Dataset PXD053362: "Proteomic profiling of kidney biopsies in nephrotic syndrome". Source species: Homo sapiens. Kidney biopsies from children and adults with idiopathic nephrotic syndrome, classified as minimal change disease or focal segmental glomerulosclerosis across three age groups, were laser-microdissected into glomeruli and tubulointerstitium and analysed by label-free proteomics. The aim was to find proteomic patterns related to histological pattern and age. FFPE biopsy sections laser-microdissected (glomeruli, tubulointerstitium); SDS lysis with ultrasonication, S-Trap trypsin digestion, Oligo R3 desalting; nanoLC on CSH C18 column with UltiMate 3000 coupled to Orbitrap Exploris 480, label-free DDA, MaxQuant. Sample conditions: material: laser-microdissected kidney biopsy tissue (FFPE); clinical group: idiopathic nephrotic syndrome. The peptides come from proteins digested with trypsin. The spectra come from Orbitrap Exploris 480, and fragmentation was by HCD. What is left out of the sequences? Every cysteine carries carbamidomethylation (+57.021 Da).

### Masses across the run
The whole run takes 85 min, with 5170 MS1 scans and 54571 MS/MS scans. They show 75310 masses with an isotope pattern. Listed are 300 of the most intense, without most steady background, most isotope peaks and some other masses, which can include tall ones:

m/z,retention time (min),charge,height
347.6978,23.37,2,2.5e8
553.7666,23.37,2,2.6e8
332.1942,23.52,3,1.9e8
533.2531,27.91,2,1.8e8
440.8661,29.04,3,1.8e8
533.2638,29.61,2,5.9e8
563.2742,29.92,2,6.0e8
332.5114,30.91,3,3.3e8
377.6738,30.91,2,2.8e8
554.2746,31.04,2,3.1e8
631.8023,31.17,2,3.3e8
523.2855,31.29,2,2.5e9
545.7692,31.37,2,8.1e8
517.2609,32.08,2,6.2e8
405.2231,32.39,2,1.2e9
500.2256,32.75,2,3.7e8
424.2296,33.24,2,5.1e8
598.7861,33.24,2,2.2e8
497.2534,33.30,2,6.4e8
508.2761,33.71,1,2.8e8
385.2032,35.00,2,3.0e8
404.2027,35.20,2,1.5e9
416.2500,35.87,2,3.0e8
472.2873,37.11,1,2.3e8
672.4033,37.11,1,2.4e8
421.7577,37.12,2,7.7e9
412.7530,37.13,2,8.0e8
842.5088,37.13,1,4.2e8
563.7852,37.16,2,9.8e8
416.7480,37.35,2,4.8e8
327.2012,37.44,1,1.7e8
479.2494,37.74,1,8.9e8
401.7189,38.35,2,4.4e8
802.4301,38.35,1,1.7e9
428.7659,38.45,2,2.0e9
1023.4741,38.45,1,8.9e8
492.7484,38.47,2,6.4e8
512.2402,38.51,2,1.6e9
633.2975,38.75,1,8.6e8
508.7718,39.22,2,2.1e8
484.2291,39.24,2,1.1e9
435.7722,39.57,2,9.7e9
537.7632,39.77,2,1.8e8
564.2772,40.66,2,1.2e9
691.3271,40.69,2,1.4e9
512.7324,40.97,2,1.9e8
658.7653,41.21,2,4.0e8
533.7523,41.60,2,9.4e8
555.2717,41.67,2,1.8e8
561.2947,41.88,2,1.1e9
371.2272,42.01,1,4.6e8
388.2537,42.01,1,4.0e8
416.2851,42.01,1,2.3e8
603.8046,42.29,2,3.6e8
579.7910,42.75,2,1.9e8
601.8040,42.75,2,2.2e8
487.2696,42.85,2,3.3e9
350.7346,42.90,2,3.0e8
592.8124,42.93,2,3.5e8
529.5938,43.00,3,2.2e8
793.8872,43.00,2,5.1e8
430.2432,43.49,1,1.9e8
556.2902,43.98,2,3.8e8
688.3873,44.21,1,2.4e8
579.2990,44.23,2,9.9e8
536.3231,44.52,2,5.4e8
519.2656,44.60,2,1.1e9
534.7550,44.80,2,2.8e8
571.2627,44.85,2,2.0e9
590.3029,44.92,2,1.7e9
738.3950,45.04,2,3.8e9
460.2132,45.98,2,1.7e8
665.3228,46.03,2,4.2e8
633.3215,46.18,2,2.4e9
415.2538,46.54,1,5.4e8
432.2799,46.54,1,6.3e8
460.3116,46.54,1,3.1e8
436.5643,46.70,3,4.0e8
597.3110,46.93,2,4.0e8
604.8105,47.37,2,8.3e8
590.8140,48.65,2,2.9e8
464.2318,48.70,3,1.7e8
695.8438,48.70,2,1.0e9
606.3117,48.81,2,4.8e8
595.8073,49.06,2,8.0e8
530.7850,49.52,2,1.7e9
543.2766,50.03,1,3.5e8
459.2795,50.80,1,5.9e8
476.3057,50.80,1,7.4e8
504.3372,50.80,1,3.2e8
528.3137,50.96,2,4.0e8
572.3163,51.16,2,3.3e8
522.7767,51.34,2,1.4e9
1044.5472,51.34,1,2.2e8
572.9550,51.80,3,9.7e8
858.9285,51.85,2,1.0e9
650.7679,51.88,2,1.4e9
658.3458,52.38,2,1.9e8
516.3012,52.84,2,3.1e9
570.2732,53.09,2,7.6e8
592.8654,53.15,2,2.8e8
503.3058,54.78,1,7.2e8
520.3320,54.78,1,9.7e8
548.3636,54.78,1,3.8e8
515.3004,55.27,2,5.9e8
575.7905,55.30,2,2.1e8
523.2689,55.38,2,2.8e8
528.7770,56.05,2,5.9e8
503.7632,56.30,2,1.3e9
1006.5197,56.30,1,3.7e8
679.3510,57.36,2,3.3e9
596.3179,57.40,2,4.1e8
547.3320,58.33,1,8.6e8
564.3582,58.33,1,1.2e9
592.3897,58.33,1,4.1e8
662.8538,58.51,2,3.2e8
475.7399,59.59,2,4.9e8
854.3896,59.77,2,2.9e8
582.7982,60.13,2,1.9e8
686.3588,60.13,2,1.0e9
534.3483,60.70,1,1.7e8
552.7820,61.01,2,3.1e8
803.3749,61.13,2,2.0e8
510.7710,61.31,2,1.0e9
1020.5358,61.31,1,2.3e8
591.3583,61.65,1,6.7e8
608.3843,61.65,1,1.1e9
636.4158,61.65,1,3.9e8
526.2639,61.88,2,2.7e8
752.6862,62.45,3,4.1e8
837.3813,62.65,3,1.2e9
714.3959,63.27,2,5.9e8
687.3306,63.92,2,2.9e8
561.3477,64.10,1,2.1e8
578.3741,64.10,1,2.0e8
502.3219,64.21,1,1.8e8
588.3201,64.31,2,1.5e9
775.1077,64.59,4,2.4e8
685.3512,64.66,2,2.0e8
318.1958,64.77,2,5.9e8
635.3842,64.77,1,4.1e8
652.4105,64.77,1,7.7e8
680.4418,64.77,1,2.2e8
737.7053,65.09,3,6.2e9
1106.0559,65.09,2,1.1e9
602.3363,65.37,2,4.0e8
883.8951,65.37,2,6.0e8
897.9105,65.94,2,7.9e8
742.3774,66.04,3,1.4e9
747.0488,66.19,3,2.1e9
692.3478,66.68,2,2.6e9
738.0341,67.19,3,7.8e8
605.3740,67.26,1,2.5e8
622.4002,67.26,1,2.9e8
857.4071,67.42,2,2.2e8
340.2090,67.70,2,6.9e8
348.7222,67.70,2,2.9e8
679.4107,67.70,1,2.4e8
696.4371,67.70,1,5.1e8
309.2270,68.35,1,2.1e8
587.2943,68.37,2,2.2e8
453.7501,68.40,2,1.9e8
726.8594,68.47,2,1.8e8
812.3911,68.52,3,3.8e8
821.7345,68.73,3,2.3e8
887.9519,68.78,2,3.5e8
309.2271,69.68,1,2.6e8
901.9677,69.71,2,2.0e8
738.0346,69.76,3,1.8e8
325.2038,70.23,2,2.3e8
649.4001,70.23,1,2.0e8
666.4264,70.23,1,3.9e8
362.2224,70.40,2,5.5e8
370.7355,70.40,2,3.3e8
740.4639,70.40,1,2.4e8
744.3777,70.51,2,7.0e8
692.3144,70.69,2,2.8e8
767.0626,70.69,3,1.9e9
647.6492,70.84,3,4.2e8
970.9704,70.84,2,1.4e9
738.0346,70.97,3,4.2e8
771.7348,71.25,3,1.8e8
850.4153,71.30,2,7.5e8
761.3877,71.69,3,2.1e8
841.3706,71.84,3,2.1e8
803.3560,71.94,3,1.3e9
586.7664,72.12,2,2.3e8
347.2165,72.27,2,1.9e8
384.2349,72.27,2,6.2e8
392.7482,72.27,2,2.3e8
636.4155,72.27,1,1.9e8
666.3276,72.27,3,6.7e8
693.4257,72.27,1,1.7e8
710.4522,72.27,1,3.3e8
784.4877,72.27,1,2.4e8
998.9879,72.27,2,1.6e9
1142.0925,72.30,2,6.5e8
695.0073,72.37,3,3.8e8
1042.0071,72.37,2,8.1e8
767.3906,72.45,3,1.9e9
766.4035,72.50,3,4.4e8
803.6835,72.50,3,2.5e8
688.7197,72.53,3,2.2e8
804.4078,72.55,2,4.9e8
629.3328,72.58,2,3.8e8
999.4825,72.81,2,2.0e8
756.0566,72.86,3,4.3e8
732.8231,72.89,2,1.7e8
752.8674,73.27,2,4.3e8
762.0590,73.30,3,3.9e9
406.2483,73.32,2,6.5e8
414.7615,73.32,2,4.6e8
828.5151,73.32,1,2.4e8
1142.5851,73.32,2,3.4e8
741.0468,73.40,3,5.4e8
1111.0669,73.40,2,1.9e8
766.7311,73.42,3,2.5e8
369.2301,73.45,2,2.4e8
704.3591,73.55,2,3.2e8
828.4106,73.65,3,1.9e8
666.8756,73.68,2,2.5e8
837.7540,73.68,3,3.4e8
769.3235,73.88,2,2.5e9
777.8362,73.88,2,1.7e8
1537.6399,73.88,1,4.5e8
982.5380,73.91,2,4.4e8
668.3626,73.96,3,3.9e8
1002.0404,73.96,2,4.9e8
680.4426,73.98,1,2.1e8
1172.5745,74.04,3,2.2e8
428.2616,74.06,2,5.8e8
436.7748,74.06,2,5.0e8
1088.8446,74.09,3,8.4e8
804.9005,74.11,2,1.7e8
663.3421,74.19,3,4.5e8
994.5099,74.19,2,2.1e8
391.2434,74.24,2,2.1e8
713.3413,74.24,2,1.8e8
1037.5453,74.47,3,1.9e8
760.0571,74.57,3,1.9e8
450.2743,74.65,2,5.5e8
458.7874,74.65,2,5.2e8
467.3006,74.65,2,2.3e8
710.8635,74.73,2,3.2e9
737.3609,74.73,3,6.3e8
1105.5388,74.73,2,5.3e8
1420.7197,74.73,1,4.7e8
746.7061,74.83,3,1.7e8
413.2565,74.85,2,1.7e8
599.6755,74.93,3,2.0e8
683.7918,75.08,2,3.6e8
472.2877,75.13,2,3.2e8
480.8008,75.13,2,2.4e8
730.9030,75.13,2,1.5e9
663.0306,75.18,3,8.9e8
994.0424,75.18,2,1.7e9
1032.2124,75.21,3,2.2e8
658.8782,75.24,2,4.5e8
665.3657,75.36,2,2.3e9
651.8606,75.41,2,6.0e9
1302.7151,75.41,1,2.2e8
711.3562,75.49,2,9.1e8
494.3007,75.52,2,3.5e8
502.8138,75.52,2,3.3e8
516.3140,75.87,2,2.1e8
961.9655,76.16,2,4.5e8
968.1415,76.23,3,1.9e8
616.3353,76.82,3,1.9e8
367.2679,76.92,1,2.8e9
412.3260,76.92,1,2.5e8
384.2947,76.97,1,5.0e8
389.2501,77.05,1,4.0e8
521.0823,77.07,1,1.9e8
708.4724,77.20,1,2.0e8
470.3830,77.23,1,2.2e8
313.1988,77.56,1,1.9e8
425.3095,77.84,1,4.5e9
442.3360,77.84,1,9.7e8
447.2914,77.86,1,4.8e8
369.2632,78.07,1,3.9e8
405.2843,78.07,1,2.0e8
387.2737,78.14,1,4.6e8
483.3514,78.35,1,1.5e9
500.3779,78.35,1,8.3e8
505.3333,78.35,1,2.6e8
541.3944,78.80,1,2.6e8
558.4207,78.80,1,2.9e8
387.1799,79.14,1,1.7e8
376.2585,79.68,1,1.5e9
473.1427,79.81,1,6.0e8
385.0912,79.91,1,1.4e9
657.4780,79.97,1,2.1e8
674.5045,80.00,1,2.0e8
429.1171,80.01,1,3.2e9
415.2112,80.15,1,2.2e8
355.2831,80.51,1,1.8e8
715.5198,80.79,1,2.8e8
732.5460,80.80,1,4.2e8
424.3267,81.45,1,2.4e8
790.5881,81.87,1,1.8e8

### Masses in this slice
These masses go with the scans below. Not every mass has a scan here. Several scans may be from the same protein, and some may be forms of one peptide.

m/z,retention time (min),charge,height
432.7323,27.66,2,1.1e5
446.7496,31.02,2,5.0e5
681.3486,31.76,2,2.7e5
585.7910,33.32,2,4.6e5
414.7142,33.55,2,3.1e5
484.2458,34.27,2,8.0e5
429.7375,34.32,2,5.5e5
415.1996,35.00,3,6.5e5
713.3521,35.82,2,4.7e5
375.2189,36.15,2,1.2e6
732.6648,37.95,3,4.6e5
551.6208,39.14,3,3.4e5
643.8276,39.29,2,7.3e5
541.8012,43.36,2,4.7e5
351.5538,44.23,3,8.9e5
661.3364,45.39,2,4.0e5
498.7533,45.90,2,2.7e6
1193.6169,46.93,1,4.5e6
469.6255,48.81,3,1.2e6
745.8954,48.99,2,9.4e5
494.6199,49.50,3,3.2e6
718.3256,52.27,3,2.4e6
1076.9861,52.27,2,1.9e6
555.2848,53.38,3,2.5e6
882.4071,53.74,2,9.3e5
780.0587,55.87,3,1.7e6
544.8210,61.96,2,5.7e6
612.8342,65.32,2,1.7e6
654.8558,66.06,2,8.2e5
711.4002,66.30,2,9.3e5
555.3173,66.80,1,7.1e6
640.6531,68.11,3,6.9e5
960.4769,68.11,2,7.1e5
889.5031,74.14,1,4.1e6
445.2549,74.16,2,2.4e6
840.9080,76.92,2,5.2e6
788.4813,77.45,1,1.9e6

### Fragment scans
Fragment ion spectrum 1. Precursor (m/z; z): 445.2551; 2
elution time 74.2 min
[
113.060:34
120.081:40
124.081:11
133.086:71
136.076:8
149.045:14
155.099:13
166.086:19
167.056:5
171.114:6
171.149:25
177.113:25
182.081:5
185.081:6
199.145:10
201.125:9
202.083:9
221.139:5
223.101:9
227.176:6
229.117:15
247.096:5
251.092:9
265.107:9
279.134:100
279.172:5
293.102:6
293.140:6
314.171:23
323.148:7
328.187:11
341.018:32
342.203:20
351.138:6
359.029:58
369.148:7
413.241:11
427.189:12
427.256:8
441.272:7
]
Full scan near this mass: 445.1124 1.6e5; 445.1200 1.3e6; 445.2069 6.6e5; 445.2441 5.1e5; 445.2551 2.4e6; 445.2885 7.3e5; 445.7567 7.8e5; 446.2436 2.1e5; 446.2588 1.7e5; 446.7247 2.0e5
Interpreted peaks:
mz,ion
136.076,imm Y
171.149,a(2)
182.081,y(1)
199.145,b(2)
279.134,y(2)
314.171,b(3)
328.187,int(VDL)
342.203,int(DLL)
413.241,int(DLLA)
427.256,b(4)
441.272,int(VDLL)
Peptide: VVDLLAPY
Reliability: 98%

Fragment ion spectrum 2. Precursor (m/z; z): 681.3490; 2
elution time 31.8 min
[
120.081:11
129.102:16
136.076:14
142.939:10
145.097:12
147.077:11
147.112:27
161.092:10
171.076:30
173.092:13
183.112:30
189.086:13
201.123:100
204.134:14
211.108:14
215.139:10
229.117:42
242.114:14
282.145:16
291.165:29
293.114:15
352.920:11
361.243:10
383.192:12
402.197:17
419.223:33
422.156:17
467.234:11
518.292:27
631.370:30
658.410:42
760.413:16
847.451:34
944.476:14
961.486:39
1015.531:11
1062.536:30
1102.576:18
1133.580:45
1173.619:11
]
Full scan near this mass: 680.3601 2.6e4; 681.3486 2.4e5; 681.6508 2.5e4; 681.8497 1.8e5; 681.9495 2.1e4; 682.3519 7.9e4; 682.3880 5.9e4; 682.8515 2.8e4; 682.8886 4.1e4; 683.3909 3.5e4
Interpreted peaks:
mz,ion
129.102,y(1)-H2O
145.097,int(AT-CO)
147.112,y(1)
173.092,int(AT)
201.123,a(2)
204.134,y(2)
211.108,b(2)-H2O
229.117,b(2)
282.145,b(3)-H2O
291.165,y(3)
383.192,b(4)-H2O
402.197,y(4)-NH3
419.223,y(4)
518.292,y(5)
631.370,y(6)
760.413,y(7)
847.451,y(8)
944.476,y(9)-NH3
961.486,y(9)
1062.536,y(10)
1133.580,y(11)
Peptide: EVATNSELVQSGK
Reliability: 99%

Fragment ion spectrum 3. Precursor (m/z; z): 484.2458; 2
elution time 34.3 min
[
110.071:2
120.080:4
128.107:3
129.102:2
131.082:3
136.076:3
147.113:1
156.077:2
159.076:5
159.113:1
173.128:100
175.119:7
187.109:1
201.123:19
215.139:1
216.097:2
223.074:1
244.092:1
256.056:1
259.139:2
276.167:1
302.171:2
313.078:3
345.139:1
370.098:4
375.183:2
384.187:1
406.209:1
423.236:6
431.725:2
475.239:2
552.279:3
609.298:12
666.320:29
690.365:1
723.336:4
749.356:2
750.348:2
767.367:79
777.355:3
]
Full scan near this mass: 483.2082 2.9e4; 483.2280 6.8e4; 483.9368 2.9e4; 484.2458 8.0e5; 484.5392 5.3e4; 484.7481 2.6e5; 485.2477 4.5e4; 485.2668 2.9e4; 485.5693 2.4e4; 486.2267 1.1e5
Interpreted peaks:
mz,ion
120.080,imm F
131.082,int(TG-CO)
159.076,int(TG)
173.128,a(2)
175.119,y(1)
201.123,b(2)
215.139,int(IT)
216.097,int(TGG)
244.092,int(GGE)
259.139,y(2)-NH3
276.167,y(2)
302.171,b(3)
345.139,int(TGGE)
375.183,y(7)-H2O²⁺
384.187,y(7)²⁺
406.209,y(3)-NH3
423.236,y(3)
431.725,y(8)-H2O²⁺
475.239,prec-H2O²⁺
552.279,y(4)
609.298,y(5)
666.320,y(6)
749.356,y(7)-H2O
750.348,y(7)-NH3
767.367,y(7)
Peptide: SITGGEFTR
Reliability: 99%

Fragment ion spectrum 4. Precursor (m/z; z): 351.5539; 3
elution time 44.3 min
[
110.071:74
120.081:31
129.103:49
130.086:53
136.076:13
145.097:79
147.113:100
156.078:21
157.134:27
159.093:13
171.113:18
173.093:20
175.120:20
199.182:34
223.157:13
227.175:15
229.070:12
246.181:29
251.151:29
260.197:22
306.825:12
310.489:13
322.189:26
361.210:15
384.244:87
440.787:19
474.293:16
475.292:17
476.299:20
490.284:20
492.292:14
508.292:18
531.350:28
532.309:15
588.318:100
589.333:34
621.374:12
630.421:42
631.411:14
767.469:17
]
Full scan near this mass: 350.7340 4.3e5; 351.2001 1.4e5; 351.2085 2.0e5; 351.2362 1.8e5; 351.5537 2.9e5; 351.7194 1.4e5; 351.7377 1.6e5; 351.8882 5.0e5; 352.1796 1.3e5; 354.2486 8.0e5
Interpreted peaks:
mz,ion
110.071,imm H
129.103,y(1)-H2O
130.086,y(1)-NH3
145.097,a(2)
147.113,y(1)
171.113,int(VA)
173.093,b(2)
199.182,int(LI-CO)
223.157,int(LH-CO)
227.175,int(LI)
251.151,int(LH)
260.197,y(2)
322.189,int(ALH)
384.244,y(7)²⁺
440.787,y(8)²⁺
476.299,y(9)²⁺
531.350,y(5)
630.421,y(6)
767.469,y(7)
Peptide: TALHVASLIK
Reliability: 99%

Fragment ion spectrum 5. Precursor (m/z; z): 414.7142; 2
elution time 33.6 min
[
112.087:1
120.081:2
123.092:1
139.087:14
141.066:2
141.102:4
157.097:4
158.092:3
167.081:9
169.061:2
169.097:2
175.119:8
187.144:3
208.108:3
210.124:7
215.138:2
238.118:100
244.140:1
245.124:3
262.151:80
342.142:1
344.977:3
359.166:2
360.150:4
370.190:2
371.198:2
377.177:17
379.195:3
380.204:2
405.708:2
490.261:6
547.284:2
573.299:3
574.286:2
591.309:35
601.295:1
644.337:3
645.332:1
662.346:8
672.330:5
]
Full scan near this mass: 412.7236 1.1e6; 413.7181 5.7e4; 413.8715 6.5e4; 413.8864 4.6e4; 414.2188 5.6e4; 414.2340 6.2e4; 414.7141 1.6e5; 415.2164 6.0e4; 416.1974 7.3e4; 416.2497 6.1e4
Interpreted peaks:
mz,ion
112.087,imm R-NH3
139.087,a(2)
141.102,int(PA-CO)
158.092,y(1)-NH3
167.081,b(2)
169.097,int(PA)
175.119,y(1)
210.124,a(3)
238.118,b(3)
371.198,y(7)-H2O²⁺
380.204,y(7)²⁺
405.708,prec-H2O²⁺
573.299,y(5)-H2O
574.286,y(5)-NH3
591.309,y(5)
644.337,y(6)-H2O
662.346,y(6)
Peptide: S(-18.01)PAIDSTR
Reliability: 85%

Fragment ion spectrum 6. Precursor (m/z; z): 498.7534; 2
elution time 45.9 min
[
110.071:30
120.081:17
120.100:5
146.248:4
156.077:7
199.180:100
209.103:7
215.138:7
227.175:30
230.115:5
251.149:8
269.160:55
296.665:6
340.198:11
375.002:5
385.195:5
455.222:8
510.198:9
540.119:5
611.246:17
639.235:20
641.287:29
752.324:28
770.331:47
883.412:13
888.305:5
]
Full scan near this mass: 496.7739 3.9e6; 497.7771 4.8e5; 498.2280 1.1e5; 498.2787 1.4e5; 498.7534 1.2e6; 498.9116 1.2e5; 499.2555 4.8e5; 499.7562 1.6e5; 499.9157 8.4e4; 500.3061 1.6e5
Interpreted peaks:
mz,ion
110.071,imm H
199.180,a(2)
209.103,int(AH)
227.175,b(2)
251.149,y(2)-H2O
269.160,y(2)
340.198,y(3)
455.222,y(4)
641.287,y(6)
752.324,y(7)-H2O
770.331,y(7)
883.412,y(8)
Peptide: LLEGEDAHL
Reliability: 99%

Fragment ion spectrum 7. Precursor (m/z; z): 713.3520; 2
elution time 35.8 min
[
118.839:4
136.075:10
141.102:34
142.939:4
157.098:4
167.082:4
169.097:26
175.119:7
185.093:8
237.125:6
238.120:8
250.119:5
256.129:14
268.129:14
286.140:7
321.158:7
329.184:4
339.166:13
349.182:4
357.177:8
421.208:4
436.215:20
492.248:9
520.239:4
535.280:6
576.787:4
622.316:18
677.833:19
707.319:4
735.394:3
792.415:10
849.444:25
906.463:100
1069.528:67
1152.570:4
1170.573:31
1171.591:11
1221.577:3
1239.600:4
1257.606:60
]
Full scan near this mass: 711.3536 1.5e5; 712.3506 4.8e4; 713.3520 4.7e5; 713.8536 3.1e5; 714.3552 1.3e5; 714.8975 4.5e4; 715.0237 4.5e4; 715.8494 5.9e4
Interpreted peaks:
mz,ion
136.075,imm Y
141.102,a(2)
157.098,int(PS-CO)
167.082,int(PS-H2O)
169.097,b(2)
175.119,y(1)
185.093,int(PS)
238.120,b(3)-H2O
256.129,b(3)
268.129,int(PST-H2O)
286.140,int(PST)
329.184,a(4)
339.166,b(4)-H2O
349.182,y(3)
357.177,b(4)
436.215,y(4)
492.248,a(5)
520.239,b(5)
535.280,y(5)
576.787,y(12)-H2O²⁺
622.316,y(6)
677.833,y(14)²⁺
735.394,y(7)
792.415,y(8)
849.444,y(9)
906.463,y(10)
1069.528,y(11)
1152.570,y(12)-H2O
1170.573,y(12)
1239.600,y(13)-H2O
1257.606,y(13)
Peptide: APSTYGGGLSVSSSR
Reliability: 99%

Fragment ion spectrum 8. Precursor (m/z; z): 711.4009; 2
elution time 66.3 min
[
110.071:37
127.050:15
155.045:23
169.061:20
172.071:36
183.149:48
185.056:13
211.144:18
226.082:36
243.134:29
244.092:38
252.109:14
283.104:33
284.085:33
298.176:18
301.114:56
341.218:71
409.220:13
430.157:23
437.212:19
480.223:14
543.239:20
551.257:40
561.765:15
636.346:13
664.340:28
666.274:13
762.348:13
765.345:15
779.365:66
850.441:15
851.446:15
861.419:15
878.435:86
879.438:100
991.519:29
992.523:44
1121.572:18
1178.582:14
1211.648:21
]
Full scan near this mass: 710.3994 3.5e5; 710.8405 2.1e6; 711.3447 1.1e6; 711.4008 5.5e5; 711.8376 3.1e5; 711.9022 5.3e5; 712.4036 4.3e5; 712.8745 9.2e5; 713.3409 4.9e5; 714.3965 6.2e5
Interpreted peaks: none
Peptide: not identified

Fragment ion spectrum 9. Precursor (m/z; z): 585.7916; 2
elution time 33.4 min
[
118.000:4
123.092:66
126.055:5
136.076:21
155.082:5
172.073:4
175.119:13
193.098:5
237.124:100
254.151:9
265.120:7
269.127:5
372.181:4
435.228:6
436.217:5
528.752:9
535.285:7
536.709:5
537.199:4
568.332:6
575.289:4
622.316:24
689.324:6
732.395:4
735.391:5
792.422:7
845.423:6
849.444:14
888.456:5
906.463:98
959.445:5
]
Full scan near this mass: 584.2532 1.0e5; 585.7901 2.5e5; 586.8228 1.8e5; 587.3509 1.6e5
Against scan 7, this peptide measures about 255.12 Da lighter. Shared peaks include scan 7's y(1), y(4), y(5), y(6), y(7), y(8), y(9) and y(10). Moved by the same mass: scan 7's b(5) to 265.120 (b(2) here).
Interpreted peaks:
mz,ion
136.076,imm Y
172.073,int(GGG)
175.119,y(1)
237.124,a(2)
265.120,b(2)
436.217,y(4)
535.285,y(5)
622.316,y(6)
735.391,y(7)
792.422,y(8)
849.444,y(9)
888.456,y(10)-H2O
906.463,y(10)
Peptide: TYGGGLSVSSSR
Reliability: 99%

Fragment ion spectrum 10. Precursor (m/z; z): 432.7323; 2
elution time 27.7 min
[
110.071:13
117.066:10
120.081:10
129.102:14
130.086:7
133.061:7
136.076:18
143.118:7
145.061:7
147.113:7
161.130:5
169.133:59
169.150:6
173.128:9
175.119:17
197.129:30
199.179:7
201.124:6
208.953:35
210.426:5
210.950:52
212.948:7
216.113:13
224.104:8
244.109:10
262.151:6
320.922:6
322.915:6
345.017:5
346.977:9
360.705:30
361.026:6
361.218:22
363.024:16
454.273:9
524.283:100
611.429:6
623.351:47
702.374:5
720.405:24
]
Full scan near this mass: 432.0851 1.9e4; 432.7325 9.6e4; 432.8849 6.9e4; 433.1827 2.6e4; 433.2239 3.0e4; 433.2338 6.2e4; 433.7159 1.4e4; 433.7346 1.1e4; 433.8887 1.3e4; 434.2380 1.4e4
Interpreted peaks:
mz,ion
117.066,a(2)
136.076,imm Y
145.061,b(2)
169.133,int(PV-CO)
175.119,y(1)
197.129,int(PV)
224.104,b(3)-H2O
262.151,y(2)
360.705,y(6)²⁺
361.218,y(3)
524.283,y(4)
623.351,y(5)
720.405,y(6)
Peptide: GSPVYVSR
Reliability: 99%

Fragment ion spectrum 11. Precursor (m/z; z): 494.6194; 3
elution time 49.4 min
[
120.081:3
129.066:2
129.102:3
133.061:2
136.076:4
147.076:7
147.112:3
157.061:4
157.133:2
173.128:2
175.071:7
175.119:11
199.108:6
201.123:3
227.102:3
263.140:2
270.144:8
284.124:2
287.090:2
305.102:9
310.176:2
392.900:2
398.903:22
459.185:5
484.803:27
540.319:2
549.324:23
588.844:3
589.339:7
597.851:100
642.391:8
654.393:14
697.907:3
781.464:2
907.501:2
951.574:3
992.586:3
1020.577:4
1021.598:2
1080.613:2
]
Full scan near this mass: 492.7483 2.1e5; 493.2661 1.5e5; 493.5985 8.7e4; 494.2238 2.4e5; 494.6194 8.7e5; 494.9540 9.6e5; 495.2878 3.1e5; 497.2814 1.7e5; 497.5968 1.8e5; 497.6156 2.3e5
Interpreted peaks:
mz,ion
147.076,a(2)
157.061,b(2)-H2O
173.128,int(SL-CO)
175.071,b(2)
175.119,y(1)
199.108,int(PE-CO)
201.123,int(SL)
227.102,int(PE)
270.144,b(3)-H2O
284.124,int(PEG)
398.903,y(11)³⁺
484.803,y(9)²⁺
540.319,y(10)-H2O²⁺
549.324,y(10)²⁺
588.844,y(11)-H2O²⁺
589.339,y(11)-NH3²⁺
597.851,y(11)²⁺
642.391,y(6)
654.393,y(12)²⁺
697.907,y(13)²⁺
781.464,y(7)-NH3
951.574,y(9)-NH3
1080.613,y(10)-NH3
Peptide: SSLPEGIRPGTVLR
Reliability: 99%

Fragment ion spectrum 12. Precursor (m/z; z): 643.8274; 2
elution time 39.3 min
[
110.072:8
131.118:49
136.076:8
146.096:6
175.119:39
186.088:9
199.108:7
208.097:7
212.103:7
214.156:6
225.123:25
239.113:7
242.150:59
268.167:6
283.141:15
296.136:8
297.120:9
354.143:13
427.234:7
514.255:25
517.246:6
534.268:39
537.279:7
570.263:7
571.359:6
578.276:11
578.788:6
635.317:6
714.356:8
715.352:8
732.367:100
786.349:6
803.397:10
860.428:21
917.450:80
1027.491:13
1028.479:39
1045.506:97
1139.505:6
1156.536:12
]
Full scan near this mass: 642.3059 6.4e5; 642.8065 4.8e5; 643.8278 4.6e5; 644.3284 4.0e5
Interpreted peaks:
mz,ion
175.119,y(1)
186.088,int(QG)
199.108,int(PT)
214.156,a(2)
225.123,b(2)-NH3
242.150,b(2)
283.141,int(GGAP)
427.234,b(4)
514.255,y(10)-H2O²⁺
517.246,y(4)-NH3
534.268,y(4)
537.279,b(6)-H2O
578.276,y(11)-H2O²⁺
635.317,y(5)
714.356,y(6)-H2O
732.367,y(6)
860.428,y(8)
917.450,y(9)
1027.491,y(10)-H2O
1028.479,y(10)-NH3
1045.506,y(10)
1156.536,y(11)-NH3
Peptide: LQQGGAPTPFDR
Reliability: 99%

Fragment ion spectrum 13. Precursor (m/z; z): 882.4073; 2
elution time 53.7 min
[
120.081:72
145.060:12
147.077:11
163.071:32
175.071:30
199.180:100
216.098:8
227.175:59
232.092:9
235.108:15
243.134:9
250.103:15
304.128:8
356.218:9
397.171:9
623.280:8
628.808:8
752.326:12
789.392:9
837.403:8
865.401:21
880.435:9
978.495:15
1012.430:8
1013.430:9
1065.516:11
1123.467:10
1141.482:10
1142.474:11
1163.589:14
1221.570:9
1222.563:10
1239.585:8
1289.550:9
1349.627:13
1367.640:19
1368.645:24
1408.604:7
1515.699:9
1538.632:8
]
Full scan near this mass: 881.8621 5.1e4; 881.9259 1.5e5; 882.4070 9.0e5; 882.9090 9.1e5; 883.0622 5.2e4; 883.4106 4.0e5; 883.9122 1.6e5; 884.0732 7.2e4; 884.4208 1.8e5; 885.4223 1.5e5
Interpreted peaks:
mz,ion
120.081,imm F
145.060,y(2)-H2O
147.077,int(SS-CO)
163.071,y(2)
175.071,int(SS)
199.180,a(2)
216.098,int(SQ)
227.175,b(2)
232.092,y(3)-H2O
235.108,int(FS)
243.134,int(LE)
250.103,y(3)
356.218,b(3)
397.171,y(4)
865.401,b(8)
978.495,b(9)
1065.516,b(10)
1221.570,b(12)-H2O
1222.563,b(12)-H2O isotope
1239.585,b(12)
1349.627,b(13)-H2O
1367.640,b(13)
1368.645,b(13) isotope
1408.604,y(14)
Peptide: LLEGEDAHLSSSQFSSG
Reliability: 99%

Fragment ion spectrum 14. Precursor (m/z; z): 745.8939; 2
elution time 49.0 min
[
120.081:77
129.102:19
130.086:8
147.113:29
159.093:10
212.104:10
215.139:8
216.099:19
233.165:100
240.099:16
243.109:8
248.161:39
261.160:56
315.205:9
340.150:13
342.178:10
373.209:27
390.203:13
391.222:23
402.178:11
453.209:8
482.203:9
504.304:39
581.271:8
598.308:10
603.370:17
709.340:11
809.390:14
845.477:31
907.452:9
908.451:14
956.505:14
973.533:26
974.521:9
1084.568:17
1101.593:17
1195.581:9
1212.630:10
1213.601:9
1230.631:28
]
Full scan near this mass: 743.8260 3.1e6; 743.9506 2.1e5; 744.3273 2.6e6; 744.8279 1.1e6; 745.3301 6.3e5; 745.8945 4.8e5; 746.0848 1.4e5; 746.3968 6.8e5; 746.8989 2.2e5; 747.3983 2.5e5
Interpreted peaks:
mz,ion
120.081,imm F
129.102,y(1)-H2O
130.086,y(1)-NH3
147.113,y(1)
233.165,a(2)
243.109,int(QN)
248.161,y(2)
261.160,b(2)
342.178,int(NQV)
373.209,y(3)-H2O
390.203,b(3)
391.222,y(3)
504.304,y(4)
603.370,y(5)
845.477,y(7)
956.505,y(8)-NH3
973.533,y(8)
1084.568,y(9)-NH3
1101.593,y(9)
1212.630,y(10)-H2O
1213.601,y(10)-NH3
1230.631,y(10)
Peptide: FLEQQNQVLE(+14.02)TK
Reliability: 90%

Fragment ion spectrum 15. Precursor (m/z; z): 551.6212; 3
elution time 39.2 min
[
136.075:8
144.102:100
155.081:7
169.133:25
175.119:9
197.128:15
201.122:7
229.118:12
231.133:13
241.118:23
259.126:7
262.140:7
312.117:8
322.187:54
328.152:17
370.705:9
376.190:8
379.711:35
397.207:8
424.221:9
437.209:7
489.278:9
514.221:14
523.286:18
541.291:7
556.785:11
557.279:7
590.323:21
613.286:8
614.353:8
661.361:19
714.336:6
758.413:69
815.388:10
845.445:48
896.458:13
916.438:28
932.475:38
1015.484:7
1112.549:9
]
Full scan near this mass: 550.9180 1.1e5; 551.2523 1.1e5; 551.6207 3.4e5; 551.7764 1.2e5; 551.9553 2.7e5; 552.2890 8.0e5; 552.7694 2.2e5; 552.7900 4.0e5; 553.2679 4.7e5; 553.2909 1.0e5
Interpreted peaks:
mz,ion
262.140,y(2)
312.117,b(3)-NH3
424.221,b(4)-H2O
514.221,y(4)
523.286,b(5)-H2O
541.291,b(5)
556.785,y(10)²⁺
613.286,y(5)
714.336,y(6)
815.388,y(7)
916.438,y(8)
1015.484,y(9)
1112.549,y(10)
Peptide: QAEIVPVTTTVHDDK
Reliability: 99%

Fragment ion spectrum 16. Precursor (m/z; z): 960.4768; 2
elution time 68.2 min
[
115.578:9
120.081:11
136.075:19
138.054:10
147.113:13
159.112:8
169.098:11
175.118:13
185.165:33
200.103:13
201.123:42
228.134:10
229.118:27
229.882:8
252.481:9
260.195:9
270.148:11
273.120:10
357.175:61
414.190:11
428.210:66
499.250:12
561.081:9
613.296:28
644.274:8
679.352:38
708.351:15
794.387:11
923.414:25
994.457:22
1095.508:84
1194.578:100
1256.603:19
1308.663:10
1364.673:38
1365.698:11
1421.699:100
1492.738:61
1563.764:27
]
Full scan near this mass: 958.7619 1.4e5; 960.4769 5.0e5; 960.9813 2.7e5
Interpreted peaks:
mz,ion
136.075,imm Y
175.118,y(1)
200.103,int(QA)
201.123,a(2)
228.134,int(LN)
229.118,b(2)
357.175,b(3)
428.210,b(4)
499.250,b(5)
613.296,b(7)
679.352,y(5)
794.387,y(6)
923.414,y(7)
994.457,y(8)
1095.508,y(9)
1194.578,y(10)
1364.673,y(12)
1421.699,y(13)
1492.738,y(14)
1563.764,y(15)
Peptide: DIQAAGGIVTAEDLNNYR
Reliability: 99%

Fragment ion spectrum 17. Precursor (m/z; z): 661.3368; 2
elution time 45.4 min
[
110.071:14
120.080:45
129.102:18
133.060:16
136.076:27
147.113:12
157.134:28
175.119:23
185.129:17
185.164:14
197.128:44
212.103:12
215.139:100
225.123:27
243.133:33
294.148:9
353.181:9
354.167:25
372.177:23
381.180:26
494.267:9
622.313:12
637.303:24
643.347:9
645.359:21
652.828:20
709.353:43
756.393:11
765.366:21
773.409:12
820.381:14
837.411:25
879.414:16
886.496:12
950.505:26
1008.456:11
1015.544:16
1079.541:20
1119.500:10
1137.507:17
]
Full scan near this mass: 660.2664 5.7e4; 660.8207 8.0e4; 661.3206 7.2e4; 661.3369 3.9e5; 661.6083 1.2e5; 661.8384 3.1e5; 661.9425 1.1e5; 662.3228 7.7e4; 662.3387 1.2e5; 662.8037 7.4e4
Interpreted peaks:
mz,ion
129.102,y(1)-H2O
147.113,y(1)
215.139,a(2)
225.123,b(2)-H2O
243.133,b(2)
294.148,y(2)
354.167,b(3)-H2O
372.177,b(3)
381.180,y(3)
494.267,y(4)
622.313,y(5)
645.359,y(6)-CH4SO
652.828,prec-NH3²⁺
709.353,y(6)
820.381,y(7)-NH3
837.411,y(7)
886.496,y(8)-CH4SO
950.505,y(8)
1015.544,y(9)-CH4SO
1079.541,y(9)
Peptide: EIELQSQLSM(+15.99)K
Reliability: 99%

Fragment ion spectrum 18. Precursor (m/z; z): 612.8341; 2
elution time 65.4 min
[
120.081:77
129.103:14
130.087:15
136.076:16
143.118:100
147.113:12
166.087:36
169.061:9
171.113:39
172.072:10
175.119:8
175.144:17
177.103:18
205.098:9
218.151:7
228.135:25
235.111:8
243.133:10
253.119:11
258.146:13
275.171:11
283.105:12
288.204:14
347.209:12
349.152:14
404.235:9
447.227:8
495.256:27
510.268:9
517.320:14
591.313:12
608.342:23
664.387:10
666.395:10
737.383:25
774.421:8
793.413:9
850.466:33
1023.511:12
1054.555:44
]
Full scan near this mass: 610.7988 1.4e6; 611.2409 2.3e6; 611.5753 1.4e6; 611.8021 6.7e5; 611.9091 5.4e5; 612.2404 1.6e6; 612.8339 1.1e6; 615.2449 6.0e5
Interpreted peaks:
mz,ion
120.081,imm F
129.103,y(1)-H2O
130.087,y(1)-NH3
136.076,imm Y
143.118,a(2)
147.113,y(1)
171.113,b(2)
177.103,int(GF-CO)
205.098,int(GF)
228.135,b(3)
243.133,int(LE)
258.146,y(2)-NH3
275.171,y(2)
349.152,int(GYQ)
447.227,int(GFLE)
495.256,y(4)
591.313,y(5)-NH3
608.342,y(5)
737.383,y(6)
850.466,y(7)
1054.555,y(9)
Peptide: AVGFLEIGYQK
Reliability: 99%

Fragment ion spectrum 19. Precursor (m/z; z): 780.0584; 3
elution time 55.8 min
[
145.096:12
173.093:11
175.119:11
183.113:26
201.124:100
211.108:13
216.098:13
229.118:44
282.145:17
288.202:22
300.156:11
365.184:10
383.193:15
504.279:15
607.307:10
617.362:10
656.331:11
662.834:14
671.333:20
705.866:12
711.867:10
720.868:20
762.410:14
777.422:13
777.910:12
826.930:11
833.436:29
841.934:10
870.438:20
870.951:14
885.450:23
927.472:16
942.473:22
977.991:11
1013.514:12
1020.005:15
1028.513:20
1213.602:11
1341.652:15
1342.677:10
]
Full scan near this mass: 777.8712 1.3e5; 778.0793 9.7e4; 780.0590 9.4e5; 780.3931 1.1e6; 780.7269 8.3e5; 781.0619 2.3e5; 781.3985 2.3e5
Interpreted peaks: none
Peptide: no peptide assigned

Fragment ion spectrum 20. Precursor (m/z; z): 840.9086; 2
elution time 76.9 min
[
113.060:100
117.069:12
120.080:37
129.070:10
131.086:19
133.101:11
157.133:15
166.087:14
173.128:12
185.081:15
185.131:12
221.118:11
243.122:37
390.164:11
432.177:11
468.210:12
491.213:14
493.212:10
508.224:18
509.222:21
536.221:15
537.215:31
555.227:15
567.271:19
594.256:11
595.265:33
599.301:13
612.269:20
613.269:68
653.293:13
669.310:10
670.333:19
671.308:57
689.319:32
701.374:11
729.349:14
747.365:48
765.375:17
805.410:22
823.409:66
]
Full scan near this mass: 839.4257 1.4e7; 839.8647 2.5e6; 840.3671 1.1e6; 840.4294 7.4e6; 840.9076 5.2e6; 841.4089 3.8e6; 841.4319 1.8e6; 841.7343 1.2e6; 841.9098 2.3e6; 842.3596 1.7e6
Interpreted peaks: none
Peptide: no peptide assigned

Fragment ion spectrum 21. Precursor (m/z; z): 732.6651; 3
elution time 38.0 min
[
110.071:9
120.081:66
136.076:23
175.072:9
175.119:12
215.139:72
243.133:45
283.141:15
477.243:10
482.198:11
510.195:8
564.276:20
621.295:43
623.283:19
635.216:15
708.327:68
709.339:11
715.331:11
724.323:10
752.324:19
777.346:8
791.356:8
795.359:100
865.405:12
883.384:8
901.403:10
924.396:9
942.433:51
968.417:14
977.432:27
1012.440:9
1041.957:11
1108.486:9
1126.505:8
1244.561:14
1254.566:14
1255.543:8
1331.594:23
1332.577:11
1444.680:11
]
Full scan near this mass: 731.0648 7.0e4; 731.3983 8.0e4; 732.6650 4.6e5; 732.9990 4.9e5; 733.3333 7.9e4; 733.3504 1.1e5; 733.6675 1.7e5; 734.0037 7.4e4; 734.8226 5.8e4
Interpreted peaks:
mz,ion
110.071,imm H
120.081,imm F
175.072,int(SS)
175.119,y(1)
215.139,a(2)
243.133,b(2)
477.243,y(4)
564.276,y(5)
621.295,y(6)
708.327,y(7)
724.323,a(7)
752.324,b(7)
777.346,y(8)-H2O
791.356,y(15)²⁺
795.359,y(8)
865.405,b(8)
924.396,b(18)²⁺
942.433,y(9)
968.417,y(19)-H2O²⁺
977.432,y(19)²⁺
1041.957,y(20)²⁺
1108.486,b(11)-H2O
1126.505,b(11)
1244.561,y(12)
1254.566,b(12)
1331.594,y(13)
1444.680,y(14)
Peptide: LEGEDAHLSSSQFSSGSQSSR
Reliability: 99%

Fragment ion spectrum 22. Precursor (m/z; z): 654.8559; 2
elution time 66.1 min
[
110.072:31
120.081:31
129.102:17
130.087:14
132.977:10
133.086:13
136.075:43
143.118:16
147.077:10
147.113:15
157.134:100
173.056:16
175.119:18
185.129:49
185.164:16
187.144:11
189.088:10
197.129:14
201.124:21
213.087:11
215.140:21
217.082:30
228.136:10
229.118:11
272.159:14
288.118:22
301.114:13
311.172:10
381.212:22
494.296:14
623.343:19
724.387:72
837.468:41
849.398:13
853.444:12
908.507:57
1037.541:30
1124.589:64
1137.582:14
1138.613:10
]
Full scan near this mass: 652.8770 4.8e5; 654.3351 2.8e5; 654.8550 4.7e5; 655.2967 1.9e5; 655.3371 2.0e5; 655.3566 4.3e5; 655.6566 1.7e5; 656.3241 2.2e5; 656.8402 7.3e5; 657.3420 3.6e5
Interpreted peaks: none
Peptide: unknown

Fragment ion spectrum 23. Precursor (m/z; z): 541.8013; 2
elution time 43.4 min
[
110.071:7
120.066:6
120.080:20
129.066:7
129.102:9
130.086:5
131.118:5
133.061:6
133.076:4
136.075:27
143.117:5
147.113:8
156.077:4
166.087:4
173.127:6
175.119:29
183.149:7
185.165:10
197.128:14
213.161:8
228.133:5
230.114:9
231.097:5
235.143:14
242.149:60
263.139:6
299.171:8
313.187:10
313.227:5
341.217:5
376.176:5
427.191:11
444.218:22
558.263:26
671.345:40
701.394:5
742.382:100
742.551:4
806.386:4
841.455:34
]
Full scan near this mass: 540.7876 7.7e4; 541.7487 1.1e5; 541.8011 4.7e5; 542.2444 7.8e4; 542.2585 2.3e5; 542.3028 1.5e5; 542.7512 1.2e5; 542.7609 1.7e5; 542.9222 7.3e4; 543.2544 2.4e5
Interpreted peaks:
mz,ion
129.066,b(2)
175.119,y(1)
185.165,int(LV-CO)
213.161,int(LV)
228.133,int(IN)
242.149,b(3)
299.171,int(AIN)
341.217,b(4)
427.191,y(4)-NH3
444.218,y(4)
558.263,y(5)
671.345,y(6)
742.382,y(7)
841.455,y(8)
Peptide: GALVAINPGDR
Reliability: 99%

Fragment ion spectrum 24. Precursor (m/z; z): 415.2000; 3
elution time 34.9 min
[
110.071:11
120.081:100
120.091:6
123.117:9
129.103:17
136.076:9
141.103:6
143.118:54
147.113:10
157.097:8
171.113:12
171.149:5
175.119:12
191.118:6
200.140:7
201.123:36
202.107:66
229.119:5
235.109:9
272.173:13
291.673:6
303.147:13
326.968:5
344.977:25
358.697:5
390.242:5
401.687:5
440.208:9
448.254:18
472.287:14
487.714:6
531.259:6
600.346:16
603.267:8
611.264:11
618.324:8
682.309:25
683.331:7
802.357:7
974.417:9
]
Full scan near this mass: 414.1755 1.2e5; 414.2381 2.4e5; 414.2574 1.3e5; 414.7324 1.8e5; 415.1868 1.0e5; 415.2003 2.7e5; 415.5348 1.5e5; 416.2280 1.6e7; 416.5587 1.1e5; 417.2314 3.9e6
Interpreted peaks:
mz,ion
110.071,imm H
120.081,imm F
136.076,imm Y
143.118,a(2)
171.113,b(2)
303.147,y(2)
401.687,y(6)²⁺
440.208,y(3)
487.714,y(8)²⁺
603.267,y(4)
802.357,y(6)
974.417,y(8)
Peptide: AVVGDAQYHHF
Reliability: 90%

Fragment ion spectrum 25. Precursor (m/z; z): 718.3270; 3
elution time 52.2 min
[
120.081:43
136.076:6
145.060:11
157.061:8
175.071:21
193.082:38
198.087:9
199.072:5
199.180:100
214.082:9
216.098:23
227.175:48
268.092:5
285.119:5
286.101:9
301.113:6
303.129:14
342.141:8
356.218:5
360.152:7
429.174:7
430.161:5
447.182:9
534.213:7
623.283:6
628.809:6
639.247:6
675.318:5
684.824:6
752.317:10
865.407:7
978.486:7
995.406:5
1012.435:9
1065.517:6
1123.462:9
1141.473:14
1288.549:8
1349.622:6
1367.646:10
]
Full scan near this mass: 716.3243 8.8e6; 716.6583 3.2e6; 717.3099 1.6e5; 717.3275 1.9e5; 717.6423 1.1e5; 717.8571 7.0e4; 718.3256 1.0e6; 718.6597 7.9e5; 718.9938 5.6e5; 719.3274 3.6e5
Against scan 13, the neutral mass is about 389.16 Da heavier. Shared peaks include scan 13's b(2), b(3), b(8), b(9), b(10) and b(13).
Interpreted peaks:
mz,ion
120.081,imm F
145.060,int(SG)
175.071,y(2)-H2O
193.082,y(2)
198.087,int(SQ-H2O)
199.180,a(2)
216.098,int(SQ)
227.175,b(2)
303.129,y(3)-H2O
356.218,b(3)
360.152,int(SGSQ)
447.182,y(5)-H2O
534.213,y(6)-H2O
675.318,b(13)-H2O²⁺
865.407,b(8)
978.486,b(9)
1065.517,b(10)
1288.549,y(13)
1349.622,b(13)-H2O
1367.646,b(13)
Peptide: LLEGEDAHLSSSQFSSGSQSS
Reliability: 90%

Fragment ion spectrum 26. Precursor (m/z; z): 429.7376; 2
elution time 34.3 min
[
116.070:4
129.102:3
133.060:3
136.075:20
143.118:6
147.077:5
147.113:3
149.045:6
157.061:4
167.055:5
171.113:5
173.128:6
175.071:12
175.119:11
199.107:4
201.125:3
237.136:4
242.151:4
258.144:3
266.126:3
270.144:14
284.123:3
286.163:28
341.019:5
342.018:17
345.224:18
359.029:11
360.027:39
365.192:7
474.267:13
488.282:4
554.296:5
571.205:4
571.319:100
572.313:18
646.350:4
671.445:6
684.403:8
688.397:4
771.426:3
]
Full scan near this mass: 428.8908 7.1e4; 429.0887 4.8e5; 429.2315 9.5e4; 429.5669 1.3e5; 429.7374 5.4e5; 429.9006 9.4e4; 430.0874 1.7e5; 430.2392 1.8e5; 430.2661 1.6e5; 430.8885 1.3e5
Against scan 11, this peptide measures about 623.38 Da lighter. Shared peaks include that scan's b(2) and y(1). Moved by the same mass, divided by the ion's charge: scan 11's y(11)²⁺ to 286.163 (y(5)²⁺ here).
Interpreted peaks:
mz,ion
143.118,int(GI-CO)
147.077,a(2)
157.061,b(2)-H2O
171.113,int(GI)
173.128,int(SL-CO)
175.071,b(2)
175.119,y(1)
201.125,int(SL)
270.144,b(3)-H2O
284.123,int(PEG)
286.163,y(5)²⁺
345.224,y(3)
474.267,y(4)
554.296,y(5)-NH3
571.319,y(5)
684.403,y(6)
Peptide: SSLPEGIR
Reliability: 99%

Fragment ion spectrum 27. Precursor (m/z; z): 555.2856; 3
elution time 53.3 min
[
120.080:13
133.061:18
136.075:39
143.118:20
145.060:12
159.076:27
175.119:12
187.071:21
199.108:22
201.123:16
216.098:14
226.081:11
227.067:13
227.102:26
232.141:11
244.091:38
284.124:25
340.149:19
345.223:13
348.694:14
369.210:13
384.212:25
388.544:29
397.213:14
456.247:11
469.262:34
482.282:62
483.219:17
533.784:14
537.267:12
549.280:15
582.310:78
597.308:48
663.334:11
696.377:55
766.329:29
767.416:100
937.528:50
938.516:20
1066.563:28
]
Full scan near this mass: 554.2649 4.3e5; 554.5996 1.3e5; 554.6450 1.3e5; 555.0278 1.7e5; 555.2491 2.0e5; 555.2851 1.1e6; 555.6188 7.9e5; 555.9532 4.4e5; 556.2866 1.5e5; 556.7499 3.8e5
Interpreted peaks:
mz,ion
145.060,int(GS)
159.076,int(EG-CO)
175.119,y(1)
187.071,int(EG)
199.108,int(PE-CO)
216.098,a(2)
226.081,b(2)-H2O
227.067,b(2)-NH3
227.102,int(PE)
232.141,y(2)
244.091,b(2)
284.124,int(PEG)
340.149,b(3)-NH3
345.223,y(3)
348.694,y(6)²⁺
384.212,y(7)²⁺
469.262,y(9)²⁺
482.282,y(4)
483.219,b(5)-H2O
533.784,y(10)²⁺
549.280,prec-H2O³⁺
582.310,y(11)²⁺
597.308,y(5)
696.377,y(6)
766.329,b(8)-H2O
767.416,y(7)
937.528,y(9)
1066.563,y(10)
Peptide: QDLGSPEGIAVDHLGR
Reliability: 99%

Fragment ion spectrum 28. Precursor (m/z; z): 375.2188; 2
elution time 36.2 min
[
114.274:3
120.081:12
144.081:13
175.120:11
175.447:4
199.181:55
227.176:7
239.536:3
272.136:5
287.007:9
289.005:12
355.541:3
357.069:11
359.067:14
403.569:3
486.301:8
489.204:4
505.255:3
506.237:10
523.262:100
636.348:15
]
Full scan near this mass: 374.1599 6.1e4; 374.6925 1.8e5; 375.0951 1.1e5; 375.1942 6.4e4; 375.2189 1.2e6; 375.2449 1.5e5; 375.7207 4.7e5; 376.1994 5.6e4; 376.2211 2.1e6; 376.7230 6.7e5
Interpreted peaks:
mz,ion
120.081,imm F
175.120,y(1)
199.181,a(2)
227.176,b(2)
505.255,y(5)-H2O
506.237,y(5)-NH3
523.262,y(5)
636.348,y(6)
Peptide: LISGGFR
Reliability: 90%

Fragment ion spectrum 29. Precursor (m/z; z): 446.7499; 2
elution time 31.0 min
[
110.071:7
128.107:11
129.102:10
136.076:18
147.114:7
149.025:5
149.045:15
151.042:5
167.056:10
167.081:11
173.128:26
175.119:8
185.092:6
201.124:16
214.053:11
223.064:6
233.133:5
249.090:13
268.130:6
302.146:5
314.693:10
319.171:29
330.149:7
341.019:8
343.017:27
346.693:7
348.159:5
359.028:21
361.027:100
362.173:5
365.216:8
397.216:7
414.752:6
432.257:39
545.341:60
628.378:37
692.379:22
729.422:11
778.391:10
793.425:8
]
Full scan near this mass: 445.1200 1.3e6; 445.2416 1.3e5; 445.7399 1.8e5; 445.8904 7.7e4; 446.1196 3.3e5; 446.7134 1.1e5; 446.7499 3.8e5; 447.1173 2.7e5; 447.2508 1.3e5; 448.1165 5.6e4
Interpreted peaks:
mz,ion
173.128,a(2)
175.119,y(1)
201.124,b(2)
302.146,y(3)-NH3
314.693,y(6)-CH4SO²⁺
319.171,y(3)
330.149,b(3)-H2O
346.693,y(6)²⁺
348.159,b(3)
362.173,int(TM(+15.99)L)
365.216,y(7)-CH4SO²⁺
397.216,y(7)²⁺
414.752,prec-CH4SO²⁺
432.257,y(4)
545.341,y(5)
628.378,y(6)-CH4SO
692.379,y(6)
729.422,y(7)-CH4SO
793.425,y(7)
Peptide: VTM(+15.99)LISGR
Reliability: 99%

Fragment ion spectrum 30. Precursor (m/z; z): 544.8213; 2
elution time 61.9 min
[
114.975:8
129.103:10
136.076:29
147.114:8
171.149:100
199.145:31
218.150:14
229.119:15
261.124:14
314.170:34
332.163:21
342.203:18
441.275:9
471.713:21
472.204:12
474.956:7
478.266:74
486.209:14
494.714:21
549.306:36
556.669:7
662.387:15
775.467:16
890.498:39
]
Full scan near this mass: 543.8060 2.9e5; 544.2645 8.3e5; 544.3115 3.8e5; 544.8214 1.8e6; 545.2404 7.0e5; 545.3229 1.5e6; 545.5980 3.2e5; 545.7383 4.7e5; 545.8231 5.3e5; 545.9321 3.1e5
Against scan 1, this peptide measures about 199.13 Da heavier. The peaks in common include scan 1's b(2) and b(3). Shifted by that mass: scan 1's y(2) to 478.266 (y(4) here).
Interpreted peaks:
mz,ion
129.103,y(1)-H2O
136.076,imm Y
147.114,y(1)
171.149,a(2)
199.145,b(2)
218.150,y(2)
229.119,int(DL)
261.124,int(PY)
314.170,b(3)
332.163,int(APY)
342.203,int(DLL)
478.266,y(4)
549.306,y(5)
662.387,y(6)
775.467,y(7)
890.498,y(8)
Peptide: VVDLLAPYAK
Reliability: 99%

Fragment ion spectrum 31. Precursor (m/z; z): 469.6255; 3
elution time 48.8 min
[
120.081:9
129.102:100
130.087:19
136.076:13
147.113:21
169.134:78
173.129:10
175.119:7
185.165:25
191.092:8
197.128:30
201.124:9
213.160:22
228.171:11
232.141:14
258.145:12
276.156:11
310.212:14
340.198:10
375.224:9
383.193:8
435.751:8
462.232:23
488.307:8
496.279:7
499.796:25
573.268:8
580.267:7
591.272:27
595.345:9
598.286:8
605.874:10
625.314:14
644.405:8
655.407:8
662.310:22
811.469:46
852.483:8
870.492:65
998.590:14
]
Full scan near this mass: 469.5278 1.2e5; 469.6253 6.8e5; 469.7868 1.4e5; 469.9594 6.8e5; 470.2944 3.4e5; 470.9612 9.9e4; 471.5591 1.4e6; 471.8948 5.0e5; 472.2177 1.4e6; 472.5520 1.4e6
Interpreted peaks:
mz,ion
129.102,y(1)-H2O
130.087,y(1)-NH3
147.113,y(1)
169.134,a(2)
185.165,int(VL-CO)
197.128,b(2)
213.160,int(VL)
228.171,int(VK)
258.145,y(2)-H2O
276.156,y(2)
310.212,b(3)
375.224,y(3)
383.193,int(PEGV)
435.751,y(8)²⁺
488.307,y(4)
496.279,int(PEGVL)
499.796,y(9)²⁺
595.345,int(PEGVLV)
605.874,y(11)²⁺
644.405,y(6)
655.407,y(12)²⁺
852.483,y(8)-H2O
870.492,y(8)
998.590,y(9)
Peptide: PVLVKPEGVLVEK
Reliability: 99%

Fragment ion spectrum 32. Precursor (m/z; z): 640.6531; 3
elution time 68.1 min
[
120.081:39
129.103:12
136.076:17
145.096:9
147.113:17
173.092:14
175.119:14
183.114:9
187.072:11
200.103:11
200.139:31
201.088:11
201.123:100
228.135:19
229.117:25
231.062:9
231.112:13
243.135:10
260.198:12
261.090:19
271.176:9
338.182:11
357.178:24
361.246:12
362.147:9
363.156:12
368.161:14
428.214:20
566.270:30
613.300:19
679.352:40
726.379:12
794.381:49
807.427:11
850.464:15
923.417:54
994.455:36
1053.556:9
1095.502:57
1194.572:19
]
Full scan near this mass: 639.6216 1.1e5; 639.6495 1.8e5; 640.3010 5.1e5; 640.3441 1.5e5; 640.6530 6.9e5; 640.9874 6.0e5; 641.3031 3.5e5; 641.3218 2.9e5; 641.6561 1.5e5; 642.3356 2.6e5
The same neutral mass as scan 16, in a different charge state and at about the same time. Shared peaks include scan 16's b(7), y(1), y(5), y(6), y(7), y(8), y(9) and y(10).
Interpreted peaks:
mz,ion
136.076,imm Y
145.096,int(TA-CO)
173.092,int(TA)
175.119,y(1)
200.103,int(QA)
200.139,int(LN-CO)
201.088,int(AE)
201.123,a(2)
228.135,int(LN)
229.117,b(2)
338.182,y(2)
357.178,b(3)
428.214,b(4)
566.270,y(4)
613.300,b(7)
679.352,y(5)
726.379,b(8)
794.381,y(6)
807.427,b(9)-H2O
923.417,y(7)
994.455,y(8)
1095.502,y(9)
1194.572,y(10)
Peptide: DIQAAGGIVTAEDLNNYR
Reliability: 99%

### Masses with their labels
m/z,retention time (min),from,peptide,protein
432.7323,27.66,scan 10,GSPVYVSR,TGM5
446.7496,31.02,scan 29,VTM(+15.99)LISGR,LCN1
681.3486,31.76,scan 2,EVATNSELVQSGK,"KRT14 (or a close relative), a contaminant"
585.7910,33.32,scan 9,TYGGGLSVSSSR,"KRT14 (or a close relative), a contaminant"
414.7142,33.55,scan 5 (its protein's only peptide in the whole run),S(-18.01)PAIDSTR,RB1CC1 (rests on one peptide)
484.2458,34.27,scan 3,SITGGEFTR,NID1
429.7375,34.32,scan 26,SSLPEGIR,LGALS7
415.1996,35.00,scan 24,AVVGDAQYHHF,LGALS7
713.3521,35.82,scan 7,APSTYGGGLSVSSSR,"KRT14 (or a close relative), a contaminant"
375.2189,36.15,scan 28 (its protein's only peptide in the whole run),LISGGFR,PSPH (rests on one peptide)
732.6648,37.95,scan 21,LEGEDAHLSSSQFSSGSQSSR,"KRT14 (or a close relative), a contaminant"
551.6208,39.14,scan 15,QAEIVPVTTTVHDDK,ACAA1
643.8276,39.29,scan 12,LQQGGAPTPFDR,PFKL
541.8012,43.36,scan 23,GALVAINPGDR,TPMT
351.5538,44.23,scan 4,TALHVASLIK,ALDH1A1
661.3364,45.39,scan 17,EIELQSQLSM(+15.99)K,"KRT14 (or a close relative), a contaminant"
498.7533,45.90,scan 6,LLEGEDAHL,"KRT14 (or a close relative), a contaminant"
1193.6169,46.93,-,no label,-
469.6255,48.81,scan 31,PVLVKPEGVLVEK,A2ML1
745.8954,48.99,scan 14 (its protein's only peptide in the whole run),FLEQQNQVLE(+14.02)TK,"KRT73 (or a close relative), a contaminant (rests on one peptide)"
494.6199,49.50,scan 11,SSLPEGIRPGTVLR,LGALS7
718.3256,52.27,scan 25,LLEGEDAHLSSSQFSSGSQSS,"KRT14 (or a close relative), a contaminant"
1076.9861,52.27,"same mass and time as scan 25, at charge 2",LLEGEDAHLSSSQFSSGSQSS,"KRT14 (or a close relative), a contaminant"
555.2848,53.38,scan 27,QDLGSPEGIAVDHLGR,NID1
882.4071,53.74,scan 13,LLEGEDAHLSSSQFSSG,"KRT14 (or a close relative), a contaminant"
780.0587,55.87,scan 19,no label,-
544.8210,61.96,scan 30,VVDLLAPYAK,ATP5F1B
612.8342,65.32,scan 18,AVGFLEIGYQK,A2ML1
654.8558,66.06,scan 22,no label,-
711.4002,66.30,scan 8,no label,-
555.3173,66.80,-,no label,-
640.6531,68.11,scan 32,DIQAAGGIVTAEDLNNYR,GGT1 (or a close relative)
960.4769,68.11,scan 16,DIQAAGGIVTAEDLNNYR,GGT1 (or a close relative)
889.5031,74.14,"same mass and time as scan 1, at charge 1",VVDLLAPY,ATP5F1B
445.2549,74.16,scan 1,VVDLLAPY,ATP5F1B
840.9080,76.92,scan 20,no label,-
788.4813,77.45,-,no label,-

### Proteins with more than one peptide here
- Scans 1 and 30: 2 peptides of ATP synthase F(1) complex subunit beta, mitochondrial (ATP5F1B, P06576). These scans cover residues 189-198 of its 529 residues.
- Scans 2, 6, 7, 9, 13, 17, 21 and 25: 8 peptides of Keratin, type I cytoskeletal 14 (KRT14, P02533), a common contaminant. These scans cover residues 42-56, 316-328, 342-352 and 418-439 of its 472 residues. 3 of the peptides could also come from a close relative.
- Scans 3 and 27: 2 peptides of Nidogen-1 (NID1, P14543). These scans cover residues 510-518 and 1018-1033 of its 1247 residues.
- Scans 11, 24 and 26: 3 peptides of Galectin-7 (LGALS7, P47929). These scans cover residues 8-21 and 100-110 of its 136 residues.
- Scans 18 and 31: 2 peptides of Alpha-2-macroglobulin-like protein 1 (A2ML1, A8K2U0). These scans cover residues 900-912 and 1002-1012 of its 1454 residues.